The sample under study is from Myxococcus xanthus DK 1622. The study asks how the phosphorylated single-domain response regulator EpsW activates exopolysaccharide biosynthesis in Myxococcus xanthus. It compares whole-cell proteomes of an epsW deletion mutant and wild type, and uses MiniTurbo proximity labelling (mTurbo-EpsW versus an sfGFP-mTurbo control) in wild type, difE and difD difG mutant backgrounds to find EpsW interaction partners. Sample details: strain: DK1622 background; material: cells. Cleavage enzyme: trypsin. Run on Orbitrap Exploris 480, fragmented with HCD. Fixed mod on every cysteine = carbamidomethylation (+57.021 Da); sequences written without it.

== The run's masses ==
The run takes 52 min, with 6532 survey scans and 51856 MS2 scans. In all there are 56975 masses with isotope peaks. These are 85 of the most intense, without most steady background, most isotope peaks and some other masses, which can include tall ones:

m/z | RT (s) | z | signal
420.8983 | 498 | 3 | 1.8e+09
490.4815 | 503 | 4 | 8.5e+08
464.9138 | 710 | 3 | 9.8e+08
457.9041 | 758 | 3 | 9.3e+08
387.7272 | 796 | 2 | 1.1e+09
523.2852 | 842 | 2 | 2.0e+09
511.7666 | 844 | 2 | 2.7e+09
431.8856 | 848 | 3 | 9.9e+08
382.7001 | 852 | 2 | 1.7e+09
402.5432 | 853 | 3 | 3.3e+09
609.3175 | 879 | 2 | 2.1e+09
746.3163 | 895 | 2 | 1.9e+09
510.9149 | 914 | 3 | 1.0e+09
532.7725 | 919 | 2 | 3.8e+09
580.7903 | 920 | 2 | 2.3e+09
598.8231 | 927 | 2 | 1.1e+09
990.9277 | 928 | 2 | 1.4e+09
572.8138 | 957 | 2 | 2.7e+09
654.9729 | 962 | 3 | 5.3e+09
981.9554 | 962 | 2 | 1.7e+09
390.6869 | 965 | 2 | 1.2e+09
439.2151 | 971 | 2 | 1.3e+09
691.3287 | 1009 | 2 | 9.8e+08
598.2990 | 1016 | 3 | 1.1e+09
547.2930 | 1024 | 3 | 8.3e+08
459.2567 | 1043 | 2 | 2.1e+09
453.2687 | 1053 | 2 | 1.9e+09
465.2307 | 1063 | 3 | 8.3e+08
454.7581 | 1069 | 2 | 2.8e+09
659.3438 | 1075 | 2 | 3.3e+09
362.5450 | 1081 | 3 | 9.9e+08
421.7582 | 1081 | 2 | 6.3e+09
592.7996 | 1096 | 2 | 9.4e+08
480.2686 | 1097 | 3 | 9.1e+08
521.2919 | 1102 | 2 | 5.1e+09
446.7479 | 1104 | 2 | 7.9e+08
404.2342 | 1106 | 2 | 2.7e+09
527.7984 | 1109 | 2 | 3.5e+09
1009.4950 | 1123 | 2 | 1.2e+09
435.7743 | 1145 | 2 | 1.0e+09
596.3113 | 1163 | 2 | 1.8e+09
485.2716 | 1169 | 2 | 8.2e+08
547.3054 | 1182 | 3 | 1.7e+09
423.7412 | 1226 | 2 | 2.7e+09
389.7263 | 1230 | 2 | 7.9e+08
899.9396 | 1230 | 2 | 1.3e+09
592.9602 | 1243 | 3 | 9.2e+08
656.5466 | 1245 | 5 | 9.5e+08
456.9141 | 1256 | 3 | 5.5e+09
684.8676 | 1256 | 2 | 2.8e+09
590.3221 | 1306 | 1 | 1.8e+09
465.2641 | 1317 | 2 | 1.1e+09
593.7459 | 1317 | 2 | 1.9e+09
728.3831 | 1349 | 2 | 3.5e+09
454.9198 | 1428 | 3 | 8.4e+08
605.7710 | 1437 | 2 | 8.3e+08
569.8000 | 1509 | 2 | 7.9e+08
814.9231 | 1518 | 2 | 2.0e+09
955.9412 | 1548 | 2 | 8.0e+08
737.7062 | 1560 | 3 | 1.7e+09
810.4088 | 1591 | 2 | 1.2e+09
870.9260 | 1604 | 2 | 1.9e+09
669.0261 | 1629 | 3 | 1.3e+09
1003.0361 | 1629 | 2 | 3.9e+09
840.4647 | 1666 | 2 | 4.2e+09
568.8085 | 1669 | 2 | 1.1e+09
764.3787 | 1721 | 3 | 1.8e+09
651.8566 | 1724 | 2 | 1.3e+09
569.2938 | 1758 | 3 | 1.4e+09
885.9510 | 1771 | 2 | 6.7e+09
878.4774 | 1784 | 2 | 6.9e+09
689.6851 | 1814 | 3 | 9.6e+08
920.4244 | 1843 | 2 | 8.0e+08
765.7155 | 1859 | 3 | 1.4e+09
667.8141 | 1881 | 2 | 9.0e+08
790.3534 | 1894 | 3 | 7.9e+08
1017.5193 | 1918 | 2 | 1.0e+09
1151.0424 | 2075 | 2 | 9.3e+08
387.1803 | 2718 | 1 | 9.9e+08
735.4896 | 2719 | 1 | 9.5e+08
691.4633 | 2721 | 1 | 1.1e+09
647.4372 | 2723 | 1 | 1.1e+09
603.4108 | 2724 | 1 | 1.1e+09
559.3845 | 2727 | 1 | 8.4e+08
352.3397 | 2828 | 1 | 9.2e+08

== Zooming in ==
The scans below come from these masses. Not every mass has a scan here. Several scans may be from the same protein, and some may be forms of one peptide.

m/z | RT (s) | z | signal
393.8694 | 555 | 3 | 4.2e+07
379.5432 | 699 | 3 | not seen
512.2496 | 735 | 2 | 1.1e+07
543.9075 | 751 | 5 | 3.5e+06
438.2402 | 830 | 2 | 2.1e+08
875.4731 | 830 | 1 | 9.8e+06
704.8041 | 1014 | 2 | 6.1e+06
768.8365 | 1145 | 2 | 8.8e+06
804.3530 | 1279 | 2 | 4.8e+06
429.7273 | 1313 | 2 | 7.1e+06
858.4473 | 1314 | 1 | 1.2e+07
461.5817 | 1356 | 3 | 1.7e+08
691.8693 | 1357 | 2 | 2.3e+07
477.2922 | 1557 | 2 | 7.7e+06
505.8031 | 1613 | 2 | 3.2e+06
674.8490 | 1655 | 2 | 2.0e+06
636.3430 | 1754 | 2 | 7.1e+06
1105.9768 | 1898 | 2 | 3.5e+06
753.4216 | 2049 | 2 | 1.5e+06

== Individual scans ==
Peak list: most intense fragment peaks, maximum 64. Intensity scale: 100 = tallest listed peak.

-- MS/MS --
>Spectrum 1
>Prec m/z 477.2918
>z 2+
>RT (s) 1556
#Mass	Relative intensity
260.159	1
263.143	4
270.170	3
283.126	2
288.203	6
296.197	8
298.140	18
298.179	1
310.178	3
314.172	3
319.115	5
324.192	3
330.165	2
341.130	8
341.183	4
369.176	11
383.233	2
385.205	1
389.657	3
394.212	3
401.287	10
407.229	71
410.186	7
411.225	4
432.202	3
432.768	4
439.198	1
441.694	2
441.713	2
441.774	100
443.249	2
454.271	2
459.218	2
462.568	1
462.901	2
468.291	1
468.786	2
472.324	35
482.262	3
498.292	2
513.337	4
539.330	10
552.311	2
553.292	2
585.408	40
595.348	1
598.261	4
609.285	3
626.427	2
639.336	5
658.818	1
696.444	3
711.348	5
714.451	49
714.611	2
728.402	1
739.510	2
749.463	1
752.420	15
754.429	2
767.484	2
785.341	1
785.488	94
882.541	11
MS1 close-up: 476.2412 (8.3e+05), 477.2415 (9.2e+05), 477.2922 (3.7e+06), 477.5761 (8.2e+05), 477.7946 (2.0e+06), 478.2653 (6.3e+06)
Top hit: APAELALLR 0.99
Explained peaks: 288.203 is y2; 401.287 is y3; 472.324 is y4; 585.408 is y5; 714.451 is y6; 785.488 is y7; 882.541 is y8; 441.774 is y8²⁺; 369.176 is b4; 482.262 is b5; 553.292 is b6; 696.444 is y6-H2O; 767.484 is y7-H2O; 432.768 is y8-H2O²⁺; 341.183 is a4; 468.291 is p-H2O²⁺; 298.140 is int PAE; 314.172 is int AEL; 411.225 is int PAEL; 595.348 is int PAELAL

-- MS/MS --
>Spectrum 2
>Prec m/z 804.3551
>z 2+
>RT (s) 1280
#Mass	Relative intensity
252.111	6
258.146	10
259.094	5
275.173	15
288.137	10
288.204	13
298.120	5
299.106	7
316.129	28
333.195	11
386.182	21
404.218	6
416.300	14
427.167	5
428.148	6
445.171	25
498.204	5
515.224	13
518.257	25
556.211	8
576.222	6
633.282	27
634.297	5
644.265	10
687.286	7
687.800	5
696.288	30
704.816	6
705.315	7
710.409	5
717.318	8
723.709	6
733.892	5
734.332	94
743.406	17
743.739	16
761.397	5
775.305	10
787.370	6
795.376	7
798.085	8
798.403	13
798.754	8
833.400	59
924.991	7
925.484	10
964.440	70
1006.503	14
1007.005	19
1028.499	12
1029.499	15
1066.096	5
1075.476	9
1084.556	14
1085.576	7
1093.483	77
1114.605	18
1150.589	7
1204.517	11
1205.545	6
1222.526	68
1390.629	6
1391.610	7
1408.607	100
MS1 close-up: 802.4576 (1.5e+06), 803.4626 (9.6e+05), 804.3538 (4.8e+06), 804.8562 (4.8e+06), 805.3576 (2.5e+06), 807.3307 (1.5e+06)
Top hit: AQWEEMVTDNEQK 0.99
Explained peaks: 275.173 is y2; 404.218 is y3; 518.257 is y4; 633.282 is y5; 734.332 is y6; 833.400 is y7; 964.440 is y8; 1093.483 is y9; 1222.526 is y10; 1408.607 is y11; 386.182 is b3; 515.224 is b4; 644.265 is b5; 775.305 is b6; 258.146 is y2-NH3; 1075.476 is y9-H2O; 696.288 is y11-NH3²⁺; 498.204 is b4-NH3; 259.094 is int EE; 288.137 is int WE-CO; 298.120 is int WE-H2O; 316.129 is int WE; 445.171 is int WEE

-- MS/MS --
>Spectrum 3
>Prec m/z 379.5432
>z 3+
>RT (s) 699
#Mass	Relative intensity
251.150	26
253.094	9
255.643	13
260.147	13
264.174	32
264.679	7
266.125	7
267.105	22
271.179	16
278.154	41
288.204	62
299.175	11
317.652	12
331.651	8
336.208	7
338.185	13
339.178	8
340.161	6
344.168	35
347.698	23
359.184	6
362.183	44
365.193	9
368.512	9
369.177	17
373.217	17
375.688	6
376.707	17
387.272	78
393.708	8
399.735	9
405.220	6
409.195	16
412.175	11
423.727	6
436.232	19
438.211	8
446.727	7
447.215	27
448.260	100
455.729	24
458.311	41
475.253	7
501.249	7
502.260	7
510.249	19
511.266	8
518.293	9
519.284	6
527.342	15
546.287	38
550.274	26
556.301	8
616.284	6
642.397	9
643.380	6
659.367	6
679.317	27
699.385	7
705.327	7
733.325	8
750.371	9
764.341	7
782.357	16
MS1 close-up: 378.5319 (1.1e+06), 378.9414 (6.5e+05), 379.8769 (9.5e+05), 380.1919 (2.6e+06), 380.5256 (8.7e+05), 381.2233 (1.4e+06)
Top hit: LHGGANEAVLR 0.99
Explained peaks: 288.204 is y2; 387.272 is y3; 458.311 is y4; 251.150 is b2; 365.193 is b4; 436.232 is b5; 550.274 is b6; 679.317 is b7; 340.161 is b7²⁺; 271.179 is y2-NH3; 331.651 is b7-NH3²⁺; 733.325 is b8-NH3

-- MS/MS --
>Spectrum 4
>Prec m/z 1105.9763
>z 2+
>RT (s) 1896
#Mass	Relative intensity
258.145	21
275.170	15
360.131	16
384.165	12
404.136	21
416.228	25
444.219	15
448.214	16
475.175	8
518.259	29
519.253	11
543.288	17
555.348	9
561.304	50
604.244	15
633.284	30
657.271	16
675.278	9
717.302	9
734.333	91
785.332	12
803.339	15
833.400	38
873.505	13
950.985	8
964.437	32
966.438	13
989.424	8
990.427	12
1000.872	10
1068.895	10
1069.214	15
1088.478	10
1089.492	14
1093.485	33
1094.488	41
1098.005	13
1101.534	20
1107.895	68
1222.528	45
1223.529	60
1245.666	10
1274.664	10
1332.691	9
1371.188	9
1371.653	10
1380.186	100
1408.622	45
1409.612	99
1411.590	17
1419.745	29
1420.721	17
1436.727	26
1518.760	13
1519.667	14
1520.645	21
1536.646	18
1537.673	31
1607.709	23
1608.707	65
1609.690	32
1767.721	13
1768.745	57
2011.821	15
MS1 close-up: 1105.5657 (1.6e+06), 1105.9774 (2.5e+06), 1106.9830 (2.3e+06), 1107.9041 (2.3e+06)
Relative to scan 2, this peptide measures about 603.24 Da heavier. The peaks in common include scan 2's y4, y5, y6, y7, y8, y9, y10 and y11. Shifted by that mass: that scan's b3 to 989.424 (b8 here).
Top hit: TVGWCAQWEEMVTDNEQK 0.99
Explained peaks: 275.170 is y2; 518.259 is y4; 633.284 is y5; 734.333 is y6; 833.400 is y7; 964.437 is y8; 1093.485 is y9; 1222.528 is y10; 1408.622 is y11; 1536.646 is y12; 1607.709 is y13; 1767.721 is y14; 258.145 is b3; 444.219 is b4; 604.244 is b5; 803.339 is b7; 989.424 is b8; 717.302 is y6-NH3; 1519.667 is y12-NH3; 657.271 is b6-H2O; 785.332 is b7-H2O; 416.228 is a4; 360.131 is int CAQ; 404.136 is int GWC; 475.175 is int GWCA; 1094.488 is y9 13C; 1223.529 is y10 13C

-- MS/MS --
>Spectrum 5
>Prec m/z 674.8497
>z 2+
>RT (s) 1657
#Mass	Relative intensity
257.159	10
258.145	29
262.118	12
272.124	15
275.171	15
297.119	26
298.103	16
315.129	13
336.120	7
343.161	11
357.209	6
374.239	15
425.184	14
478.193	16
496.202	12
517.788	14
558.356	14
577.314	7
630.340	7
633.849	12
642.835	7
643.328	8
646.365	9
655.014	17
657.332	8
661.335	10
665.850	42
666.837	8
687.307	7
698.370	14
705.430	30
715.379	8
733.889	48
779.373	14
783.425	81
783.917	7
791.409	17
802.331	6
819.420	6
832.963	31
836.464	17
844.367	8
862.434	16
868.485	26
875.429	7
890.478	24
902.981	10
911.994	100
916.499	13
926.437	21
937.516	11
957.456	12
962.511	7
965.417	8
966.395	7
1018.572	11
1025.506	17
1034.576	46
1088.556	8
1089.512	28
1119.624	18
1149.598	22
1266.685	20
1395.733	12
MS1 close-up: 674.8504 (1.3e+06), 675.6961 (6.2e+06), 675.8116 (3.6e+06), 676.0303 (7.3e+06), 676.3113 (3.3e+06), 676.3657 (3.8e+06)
Top hit: QADPTMFALVQK 0.99
Explained peaks: 275.171 is y2; 374.239 is y3; 558.356 is y5; 705.430 is y6; 836.464 is y7; 937.516 is y8; 1034.576 is y9; 517.788 is y9²⁺; 1149.598 is y10; 315.129 is b3; 257.159 is y2-H2O; 258.145 is y2-NH3; 357.209 is y3-NH3; 297.119 is b3-H2O; 298.103 is b3-NH3; 496.202 is b5-NH3; 844.367 is b8-H2O; 957.456 is b9-H2O; 665.850 is p-H2O²⁺; 661.335 is int PTMFAL
Apparently also in the isolation window: TTSAVVAEFTKVDVETVTK [z=3] - 577.314 is y5; 630.340 is b7; 791.409 is y7; 890.478 is y8; 1018.572 is y9; 1119.624 is y10; 1266.685 is y11; 1395.733 is y12

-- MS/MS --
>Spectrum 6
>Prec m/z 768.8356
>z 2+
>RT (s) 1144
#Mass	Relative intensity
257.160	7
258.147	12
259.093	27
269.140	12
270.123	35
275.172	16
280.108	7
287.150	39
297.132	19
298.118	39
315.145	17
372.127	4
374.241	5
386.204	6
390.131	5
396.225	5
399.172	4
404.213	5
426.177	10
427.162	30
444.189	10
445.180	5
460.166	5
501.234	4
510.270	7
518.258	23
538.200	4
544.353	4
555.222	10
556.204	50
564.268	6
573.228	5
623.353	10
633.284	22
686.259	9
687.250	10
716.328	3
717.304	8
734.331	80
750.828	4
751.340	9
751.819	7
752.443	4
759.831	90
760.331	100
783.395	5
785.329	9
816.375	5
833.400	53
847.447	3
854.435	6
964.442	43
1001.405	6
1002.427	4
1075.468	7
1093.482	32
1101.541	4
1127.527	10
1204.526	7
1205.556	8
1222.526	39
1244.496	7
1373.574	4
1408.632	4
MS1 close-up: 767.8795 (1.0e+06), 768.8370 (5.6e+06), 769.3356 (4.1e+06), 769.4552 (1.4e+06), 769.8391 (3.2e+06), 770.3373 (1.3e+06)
Compared with scan 2, this peptide measures about 71.04 Da lighter. The peaks in common include scan 2's y3, y4, y5, y6, y7, y8, y9 and y10. Shifted by that mass: scan 2's b3 to 315.145 (b2 here), b4 to 444.189 (b3 here), b5 to 573.228 (b4 here).
Top hit: QWEEMVTDNEQK 0.99
Explained peaks: 275.172 is y2; 404.213 is y3; 518.258 is y4; 633.284 is y5; 734.331 is y6; 833.400 is y7; 964.442 is y8; 1093.482 is y9; 1222.526 is y10; 315.145 is b2; 444.189 is b3; 573.228 is b4; 257.160 is y2-H2O; 258.147 is y2-NH3; 386.204 is y3-H2O; 501.234 is y4-NH3; 717.304 is y6-NH3; 816.375 is y7-NH3; 1075.468 is y9-H2O; 1204.526 is y10-H2O; 297.132 is b2-H2O; 298.118 is b2-NH3; 426.177 is b3-H2O; 427.162 is b3-NH3; 555.222 is b4-H2O; 556.204 is b4-NH3; 686.259 is b5-H2O; 687.250 is b5-NH3; 785.329 is b6-H2O; 1001.405 is b8-H2O; 1244.496 is b10-H2O; 287.150 is a2; 759.831 is p-H2O²⁺; 259.093 is int EE; 390.131 is int EEM; 460.166 is int TDNE; 760.331 is p-H2O²⁺ 13C

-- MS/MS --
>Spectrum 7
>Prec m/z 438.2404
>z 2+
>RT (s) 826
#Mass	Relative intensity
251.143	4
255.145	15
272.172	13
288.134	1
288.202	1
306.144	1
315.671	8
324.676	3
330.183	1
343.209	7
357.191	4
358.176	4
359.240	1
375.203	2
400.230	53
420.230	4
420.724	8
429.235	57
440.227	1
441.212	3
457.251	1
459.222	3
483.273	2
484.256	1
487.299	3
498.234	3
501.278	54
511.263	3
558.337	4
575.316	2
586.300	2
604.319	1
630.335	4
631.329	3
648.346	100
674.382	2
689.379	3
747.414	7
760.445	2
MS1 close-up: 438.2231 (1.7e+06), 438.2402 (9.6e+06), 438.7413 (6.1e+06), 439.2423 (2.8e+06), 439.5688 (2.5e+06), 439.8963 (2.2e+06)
Top hit: QVFTGAPR 0.99
Explained peaks: 272.172 is y2; 343.209 is y3; 400.230 is y4; 501.278 is y5; 251.143 is y5²⁺; 648.346 is y6; 324.676 is y6²⁺; 747.414 is y7; 375.203 is b3; 255.145 is y2-NH3; 484.256 is y5-NH3; 630.335 is y6-H2O; 315.671 is y6-H2O²⁺; 357.191 is b3-H2O; 358.176 is b3-NH3; 459.222 is b4-NH3; 586.300 is b6-H2O; 429.235 is p-H2O²⁺; 288.134 is int FTG-H2O; 306.144 is int FTG

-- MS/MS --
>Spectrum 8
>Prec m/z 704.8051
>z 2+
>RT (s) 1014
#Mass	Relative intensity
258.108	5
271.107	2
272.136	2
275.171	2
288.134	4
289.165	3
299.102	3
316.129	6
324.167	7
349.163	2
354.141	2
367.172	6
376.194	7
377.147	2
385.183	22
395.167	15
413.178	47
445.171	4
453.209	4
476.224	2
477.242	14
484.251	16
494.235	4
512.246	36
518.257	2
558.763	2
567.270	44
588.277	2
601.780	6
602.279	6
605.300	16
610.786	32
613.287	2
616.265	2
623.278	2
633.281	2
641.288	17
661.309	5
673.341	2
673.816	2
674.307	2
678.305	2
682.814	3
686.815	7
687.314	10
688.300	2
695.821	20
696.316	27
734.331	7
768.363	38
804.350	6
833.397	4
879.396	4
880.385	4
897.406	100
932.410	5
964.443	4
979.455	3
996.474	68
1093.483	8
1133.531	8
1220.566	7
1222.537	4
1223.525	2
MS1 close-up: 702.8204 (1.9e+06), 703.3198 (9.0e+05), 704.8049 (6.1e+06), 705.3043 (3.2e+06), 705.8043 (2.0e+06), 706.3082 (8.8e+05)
Against scan 6, this peptide measures about 128.06 Da lighter. Shared peaks include that scan's y2, y4, y5, y6, y7, y8, y9 and y10. Shifted by that mass: that scan's b3 to 316.129 (b2 here), b4 to 445.171 (b3 here).
Top hit: WEEMVTDNEQK 0.90
Explained peaks: 275.171 is y2; 518.257 is y4; 633.281 is y5; 734.331 is y6; 833.397 is y7; 964.443 is y8; 1093.483 is y9; 1222.537 is y10; 316.129 is b2; 445.171 is b3; 616.265 is y5-NH3; 288.134 is a2

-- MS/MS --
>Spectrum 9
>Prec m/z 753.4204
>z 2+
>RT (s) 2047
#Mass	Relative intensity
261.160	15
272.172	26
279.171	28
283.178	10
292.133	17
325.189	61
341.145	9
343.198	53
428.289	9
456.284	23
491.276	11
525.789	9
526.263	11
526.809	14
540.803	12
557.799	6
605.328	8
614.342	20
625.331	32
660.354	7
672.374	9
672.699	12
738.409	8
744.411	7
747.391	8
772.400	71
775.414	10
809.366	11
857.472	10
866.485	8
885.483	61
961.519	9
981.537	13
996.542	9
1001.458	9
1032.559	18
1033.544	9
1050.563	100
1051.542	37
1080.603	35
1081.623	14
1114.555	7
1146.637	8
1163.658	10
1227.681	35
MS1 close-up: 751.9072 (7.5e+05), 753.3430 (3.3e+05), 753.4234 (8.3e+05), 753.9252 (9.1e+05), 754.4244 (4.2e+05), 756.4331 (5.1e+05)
Top hit: LTQLPGKQDVFLF 0.80
Explained peaks: 279.171 is y2; 1050.563 is y9; 525.789 is y9²⁺; 1163.658 is y10; 343.198 is b3; 456.284 is b4; 981.537 is b9; 491.276 is b9²⁺; 1080.603 is b10; 540.803 is b10²⁺; 1227.681 is b11; 614.342 is b11²⁺; 261.160 is y2-H2O; 1032.559 is y9-H2O; 1033.544 is y9-NH3; 1146.637 is y10-NH3; 325.189 is b3-H2O; 605.328 is b11-H2O²⁺; 428.289 is a4; 744.411 is p-H2O²⁺; 283.178 is int PGK; 526.263 is int PGKQD; 625.331 is int PGKQDV

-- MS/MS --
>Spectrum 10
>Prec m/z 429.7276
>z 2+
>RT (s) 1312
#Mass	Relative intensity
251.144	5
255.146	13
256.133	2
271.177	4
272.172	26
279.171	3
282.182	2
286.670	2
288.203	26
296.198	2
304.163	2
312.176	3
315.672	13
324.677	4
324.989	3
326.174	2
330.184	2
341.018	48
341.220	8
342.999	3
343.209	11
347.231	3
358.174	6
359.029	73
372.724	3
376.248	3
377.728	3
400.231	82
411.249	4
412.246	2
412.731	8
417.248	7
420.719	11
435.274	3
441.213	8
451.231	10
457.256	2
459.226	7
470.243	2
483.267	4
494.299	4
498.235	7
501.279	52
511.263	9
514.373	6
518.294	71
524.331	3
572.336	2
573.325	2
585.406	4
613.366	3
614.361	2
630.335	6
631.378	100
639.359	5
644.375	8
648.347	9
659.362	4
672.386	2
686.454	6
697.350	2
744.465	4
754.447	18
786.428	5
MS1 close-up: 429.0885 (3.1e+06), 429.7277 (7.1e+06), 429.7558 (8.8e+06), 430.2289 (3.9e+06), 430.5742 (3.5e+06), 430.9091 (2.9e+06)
Relative to scan 7, the neutral mass is about 17.03 Da lighter. Recurring here: that scan's y2, y3, y4, y5, y5²⁺, y6 and y6²⁺. Shifted by that mass: scan 7's b3 to 358.174.
Top hit: (-17.03)-QVFTGAPR 0.99
Explained peaks: 272.172 is y2; 343.209 is y3; 400.231 is y4; 501.279 is y5; 251.144 is y5²⁺; 648.347 is y6; 324.677 is y6²⁺; 358.174 is b3; 459.226 is b4; 255.146 is y2-NH3; 483.267 is y5-H2O; 630.335 is y6-H2O; 315.672 is y6-H2O²⁺; 441.213 is b4-H2O; 498.235 is b5-H2O; 330.184 is a3; 420.719 is p-H2O²⁺
Apparently also in the isolation window: IEAGEFDLVHR [z=3] - 312.176 is y2; 411.249 is y3; 524.331 is y4; 639.359 is y5; 786.428 is y6

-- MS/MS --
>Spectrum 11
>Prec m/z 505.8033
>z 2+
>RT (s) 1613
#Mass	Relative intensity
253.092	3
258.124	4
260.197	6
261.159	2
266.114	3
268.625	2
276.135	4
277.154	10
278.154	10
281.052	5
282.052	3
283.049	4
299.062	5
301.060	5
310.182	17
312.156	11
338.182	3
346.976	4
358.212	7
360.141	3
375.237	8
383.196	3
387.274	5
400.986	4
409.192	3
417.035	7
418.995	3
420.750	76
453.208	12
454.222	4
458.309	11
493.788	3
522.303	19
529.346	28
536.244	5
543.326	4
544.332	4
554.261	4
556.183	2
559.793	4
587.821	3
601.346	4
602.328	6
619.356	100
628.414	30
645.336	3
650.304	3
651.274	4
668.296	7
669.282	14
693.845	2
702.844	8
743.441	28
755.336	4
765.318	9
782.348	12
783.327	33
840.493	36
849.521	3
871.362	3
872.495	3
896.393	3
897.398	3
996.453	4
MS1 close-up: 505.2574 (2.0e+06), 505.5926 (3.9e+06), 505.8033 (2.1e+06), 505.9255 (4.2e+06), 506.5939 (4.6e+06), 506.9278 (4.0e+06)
Top hit: AVPDVAAVLR 0.99
Explained peaks: 387.274 is y3; 458.309 is y4; 529.346 is y5; 628.414 is y6; 743.441 is y7; 840.493 is y8; 420.750 is y8²⁺; 383.196 is b4; 312.156 is int VPD

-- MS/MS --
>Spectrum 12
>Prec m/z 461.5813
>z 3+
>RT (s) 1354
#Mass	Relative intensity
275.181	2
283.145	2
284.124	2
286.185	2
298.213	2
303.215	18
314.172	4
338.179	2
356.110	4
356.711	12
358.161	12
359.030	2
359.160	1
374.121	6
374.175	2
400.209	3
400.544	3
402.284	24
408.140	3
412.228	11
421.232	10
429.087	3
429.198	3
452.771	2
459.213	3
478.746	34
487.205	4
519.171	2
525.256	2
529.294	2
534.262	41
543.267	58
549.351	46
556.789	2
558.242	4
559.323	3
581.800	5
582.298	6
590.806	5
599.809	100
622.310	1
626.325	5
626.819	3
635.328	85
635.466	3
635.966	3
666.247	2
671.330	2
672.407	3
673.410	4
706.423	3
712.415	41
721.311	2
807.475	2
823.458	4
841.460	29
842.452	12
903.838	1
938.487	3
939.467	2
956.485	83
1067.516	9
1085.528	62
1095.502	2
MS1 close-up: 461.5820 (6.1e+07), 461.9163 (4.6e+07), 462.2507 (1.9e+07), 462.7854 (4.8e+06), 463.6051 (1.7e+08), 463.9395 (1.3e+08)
Top hit: IALEDEYFVKR 0.99
Explained peaks: 303.215 is y2; 402.284 is y3; 549.351 is y4; 275.181 is y4²⁺; 712.415 is y5; 356.711 is y5²⁺; 841.460 is y6; 421.232 is y6²⁺; 956.485 is y7; 478.746 is y7²⁺; 1085.528 is y8; 543.267 is y8²⁺; 599.809 is y9²⁺; 400.209 is y9³⁺; 635.328 is y10²⁺; 298.213 is b3; 671.330 is b6; 286.185 is y2-NH3; 412.228 is y6-H2O²⁺; 939.467 is y7-NH3; 1067.516 is y8-H2O; 534.262 is y8-H2O²⁺; 590.806 is y9-H2O²⁺; 626.325 is y10-H2O²⁺; 626.819 is y10-NH3²⁺; 314.172 is int ALE; 356.110 is int EDE-H2O; 358.161 is int LED; 374.121 is int EDE; 408.140 is int DEY; 429.198 is int ALED; 487.205 is int LEDE; 400.544 is y9³⁺ 13C

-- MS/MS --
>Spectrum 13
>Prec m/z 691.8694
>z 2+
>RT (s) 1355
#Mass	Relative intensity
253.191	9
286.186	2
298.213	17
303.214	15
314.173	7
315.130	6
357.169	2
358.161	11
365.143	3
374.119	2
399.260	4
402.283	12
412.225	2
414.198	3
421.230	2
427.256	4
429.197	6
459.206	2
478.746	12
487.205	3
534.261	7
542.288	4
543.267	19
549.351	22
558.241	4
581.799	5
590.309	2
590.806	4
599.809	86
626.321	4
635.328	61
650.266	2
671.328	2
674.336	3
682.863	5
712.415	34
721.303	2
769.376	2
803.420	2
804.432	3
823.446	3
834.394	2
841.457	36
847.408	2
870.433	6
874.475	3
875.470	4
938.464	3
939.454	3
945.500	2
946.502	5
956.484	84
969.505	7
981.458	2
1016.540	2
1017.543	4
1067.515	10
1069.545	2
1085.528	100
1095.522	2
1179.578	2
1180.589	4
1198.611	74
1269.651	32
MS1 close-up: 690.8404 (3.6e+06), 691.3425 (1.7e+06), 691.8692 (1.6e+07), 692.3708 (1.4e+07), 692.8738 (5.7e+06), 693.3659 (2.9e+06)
The same neutral mass as scan 12, in a different charge state and at about the same time. The peaks in common include that scan's y6, y6²⁺, y7, y7²⁺, y8, y8²⁺, y9²⁺ and y10²⁺.
Top hit: IALEDEYFVKR 0.99
Explained peaks: 303.214 is y2; 402.283 is y3; 549.351 is y4; 712.415 is y5; 841.457 is y6; 421.230 is y6²⁺; 956.484 is y7; 478.746 is y7²⁺; 1085.528 is y8; 543.267 is y8²⁺; 1198.611 is y9; 599.809 is y9²⁺; 1269.651 is y10; 635.328 is y10²⁺; 298.213 is b3; 427.256 is b4; 542.288 is b5; 671.328 is b6; 834.394 is b7; 981.458 is b8; 286.186 is y2-NH3; 823.446 is y6-H2O; 412.225 is y6-H2O²⁺; 939.454 is y7-NH3; 1067.515 is y8-H2O; 534.261 is y8-H2O²⁺; 590.806 is y9-H2O²⁺; 626.321 is y10-H2O²⁺; 399.260 is a4; 682.863 is p-H2O²⁺; 314.173 is int ALE; 358.161 is int LED; 374.119 is int EDE; 429.197 is int ALED; 487.205 is int LEDE

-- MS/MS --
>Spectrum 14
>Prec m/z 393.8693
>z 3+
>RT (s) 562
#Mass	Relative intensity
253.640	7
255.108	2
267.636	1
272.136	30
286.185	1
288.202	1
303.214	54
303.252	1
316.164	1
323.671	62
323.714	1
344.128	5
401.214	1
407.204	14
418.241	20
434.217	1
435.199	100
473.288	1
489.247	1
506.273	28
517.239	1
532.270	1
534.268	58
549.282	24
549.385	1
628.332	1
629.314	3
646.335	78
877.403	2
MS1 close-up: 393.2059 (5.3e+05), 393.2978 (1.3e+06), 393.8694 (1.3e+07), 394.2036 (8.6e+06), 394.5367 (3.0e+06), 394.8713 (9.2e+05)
Top hit: RDYVPMDKR 0.99
Explained peaks: 303.214 is y2; 418.241 is y3; 549.282 is y4; 646.335 is y5; 323.671 is y5²⁺; 272.136 is b2; 435.199 is b3; 534.268 is b4; 267.636 is b4²⁺; 316.164 is b5²⁺; 286.185 is y2-NH3; 401.214 is y3-NH3; 629.314 is y5-NH3; 255.108 is b2-NH3; 517.239 is b4-NH3; 407.204 is a3; 506.273 is a4; 344.128 is int PMD

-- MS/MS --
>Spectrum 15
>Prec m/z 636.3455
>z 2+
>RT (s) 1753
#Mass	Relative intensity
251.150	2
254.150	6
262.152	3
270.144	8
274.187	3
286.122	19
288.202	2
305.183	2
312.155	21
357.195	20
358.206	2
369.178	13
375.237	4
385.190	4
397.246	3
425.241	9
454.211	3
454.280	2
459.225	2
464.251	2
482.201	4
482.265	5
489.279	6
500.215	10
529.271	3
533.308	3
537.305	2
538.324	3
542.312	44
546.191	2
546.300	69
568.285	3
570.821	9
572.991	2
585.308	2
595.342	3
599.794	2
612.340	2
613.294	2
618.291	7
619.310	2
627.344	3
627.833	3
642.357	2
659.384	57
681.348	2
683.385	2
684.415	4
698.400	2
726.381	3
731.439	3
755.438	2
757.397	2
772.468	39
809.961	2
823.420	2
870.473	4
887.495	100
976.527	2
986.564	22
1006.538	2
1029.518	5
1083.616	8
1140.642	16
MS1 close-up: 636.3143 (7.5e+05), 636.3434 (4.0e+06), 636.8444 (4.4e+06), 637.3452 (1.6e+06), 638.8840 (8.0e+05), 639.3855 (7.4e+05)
Top hit: MGPVDLLGNTVR 0.99
Explained peaks: 274.187 is y2; 375.237 is y3; 489.279 is y4; 546.300 is y5; 659.384 is y6; 772.468 is y7; 887.495 is y8; 986.564 is y9; 1083.616 is y10; 542.312 is y10²⁺; 1140.642 is y11; 570.821 is y11²⁺; 286.122 is b3; 385.190 is b4; 500.215 is b5; 726.381 is b7; 358.206 is y3-NH3; 529.271 is y5-NH3; 642.357 is y6-NH3; 755.438 is y7-NH3; 870.473 is y8-NH3; 533.308 is y10-H2O²⁺; 357.195 is a4; 627.344 is p-H2O²⁺; 627.833 is p-NH3²⁺; 254.150 is int GPV; 312.155 is int PVD; 369.178 is int GPVD; 425.241 is int PVDL; 538.324 is int PVDLL; 595.342 is int PVDLLG

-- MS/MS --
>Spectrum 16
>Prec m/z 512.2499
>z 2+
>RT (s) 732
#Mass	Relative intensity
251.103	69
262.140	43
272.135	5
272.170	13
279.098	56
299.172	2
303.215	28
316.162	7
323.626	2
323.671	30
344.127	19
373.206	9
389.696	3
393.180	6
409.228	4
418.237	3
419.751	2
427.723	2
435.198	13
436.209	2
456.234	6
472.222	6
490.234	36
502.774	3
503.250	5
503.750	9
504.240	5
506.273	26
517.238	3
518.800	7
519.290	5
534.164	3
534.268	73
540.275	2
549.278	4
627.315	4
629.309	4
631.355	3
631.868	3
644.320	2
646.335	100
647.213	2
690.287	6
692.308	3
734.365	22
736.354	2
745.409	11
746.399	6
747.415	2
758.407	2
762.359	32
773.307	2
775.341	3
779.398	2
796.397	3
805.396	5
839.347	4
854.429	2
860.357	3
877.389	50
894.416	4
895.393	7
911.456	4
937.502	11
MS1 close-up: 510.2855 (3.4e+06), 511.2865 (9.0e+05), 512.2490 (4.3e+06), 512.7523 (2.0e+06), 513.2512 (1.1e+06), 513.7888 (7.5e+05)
Compared with scan 14, the neutral mass is about 156.10 Da lighter. Shared peaks include that scan's b2, b3, b4 and b5²⁺. Moved by the same mass: that scan's y3 to 262.140 (y2 here), y4 to 393.180 (y3 here), y5 to 490.234 (y4 here).
Top hit: RDYVPMDK 0.85
Explained peaks: 262.140 is y2; 393.180 is y3; 490.234 is y4; 272.135 is b2; 435.198 is b3; 534.268 is b4; 316.162 is b5²⁺; 762.359 is b6; 877.389 is b7; 472.222 is y4-H2O; 517.238 is b4-NH3; 860.357 is b7-NH3; 506.273 is a4; 734.365 is a6; 503.250 is p-H2O²⁺; 344.127 is int PMD

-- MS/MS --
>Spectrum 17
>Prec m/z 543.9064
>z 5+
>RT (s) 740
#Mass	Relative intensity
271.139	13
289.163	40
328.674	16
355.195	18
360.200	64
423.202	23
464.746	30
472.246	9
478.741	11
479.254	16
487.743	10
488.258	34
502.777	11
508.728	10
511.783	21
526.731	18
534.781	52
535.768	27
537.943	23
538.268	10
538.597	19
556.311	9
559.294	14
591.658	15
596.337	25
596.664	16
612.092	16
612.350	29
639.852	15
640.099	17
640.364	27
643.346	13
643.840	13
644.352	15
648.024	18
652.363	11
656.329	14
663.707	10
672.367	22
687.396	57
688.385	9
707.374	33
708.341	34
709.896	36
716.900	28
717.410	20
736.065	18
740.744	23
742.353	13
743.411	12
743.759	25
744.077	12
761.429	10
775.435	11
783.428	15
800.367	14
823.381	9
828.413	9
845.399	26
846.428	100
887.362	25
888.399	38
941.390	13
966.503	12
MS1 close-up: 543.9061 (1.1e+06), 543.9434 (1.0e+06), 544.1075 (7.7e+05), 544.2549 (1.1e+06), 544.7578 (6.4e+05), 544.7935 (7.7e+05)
Top hit: unknown

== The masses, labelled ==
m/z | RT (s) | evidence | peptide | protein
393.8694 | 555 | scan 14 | RDYVPMDKR | gltA
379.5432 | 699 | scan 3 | LHGGANEAVLR | gltA
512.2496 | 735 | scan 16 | RDYVPMDK | gltA
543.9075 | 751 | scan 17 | no label | -
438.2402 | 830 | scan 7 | QVFTGAPR | gltA
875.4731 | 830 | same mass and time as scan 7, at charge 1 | QVFTGAPR | gltA
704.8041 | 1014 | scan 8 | WEEMVTDNEQK | gltA
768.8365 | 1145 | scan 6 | QWEEMVTDNEQK | gltA
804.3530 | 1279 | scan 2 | AQWEEMVTDNEQK | gltA
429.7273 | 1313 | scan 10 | (-17.03)-QVFTGAPR | gltA
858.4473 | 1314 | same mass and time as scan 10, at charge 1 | (-17.03)-QVFTGAPR | gltA
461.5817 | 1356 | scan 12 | IALEDEYFVKR | gltA
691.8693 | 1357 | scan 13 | IALEDEYFVKR | gltA
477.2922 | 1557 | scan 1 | APAELALLR | Oxidoreductase, FAD-binding (Q1CYP2)
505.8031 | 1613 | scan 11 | AVPDVAAVLR | Oxidoreductase, FAD-binding (Q1CYP2)
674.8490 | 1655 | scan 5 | QADPTMFALVQK | Oxidoreductase, FAD-binding (Q1CYP2)
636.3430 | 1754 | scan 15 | MGPVDLLGNTVR | Oxidoreductase, FAD-binding (Q1CYP2)
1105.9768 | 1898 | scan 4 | TVGWCAQWEEMVTDNEQK | gltA
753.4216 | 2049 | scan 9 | LTQLPGKQDVFLF (uncertain) | Oxidoreductase, FAD-binding (Q1CYP2), if the peptide is right

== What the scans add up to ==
- Scans 1, 5, 11 and 15: 4 peptides of Oxidoreductase, FAD-binding (MXAN_6357, Q1CYP2). These scans cover residues 101-112, 230-239, 405-416 and 440-448 of its 468 residues. Scan 9 may belong here too.
- Scans 2, 3, 4, 6, 7, 8, 10, 12, 13, 14 and 16: 9 peptides of Citrate synthase (gltA, Q1D6L0). These scans cover residues 267-277, 348-358, 391-408 and 414-430 of its 433 residues.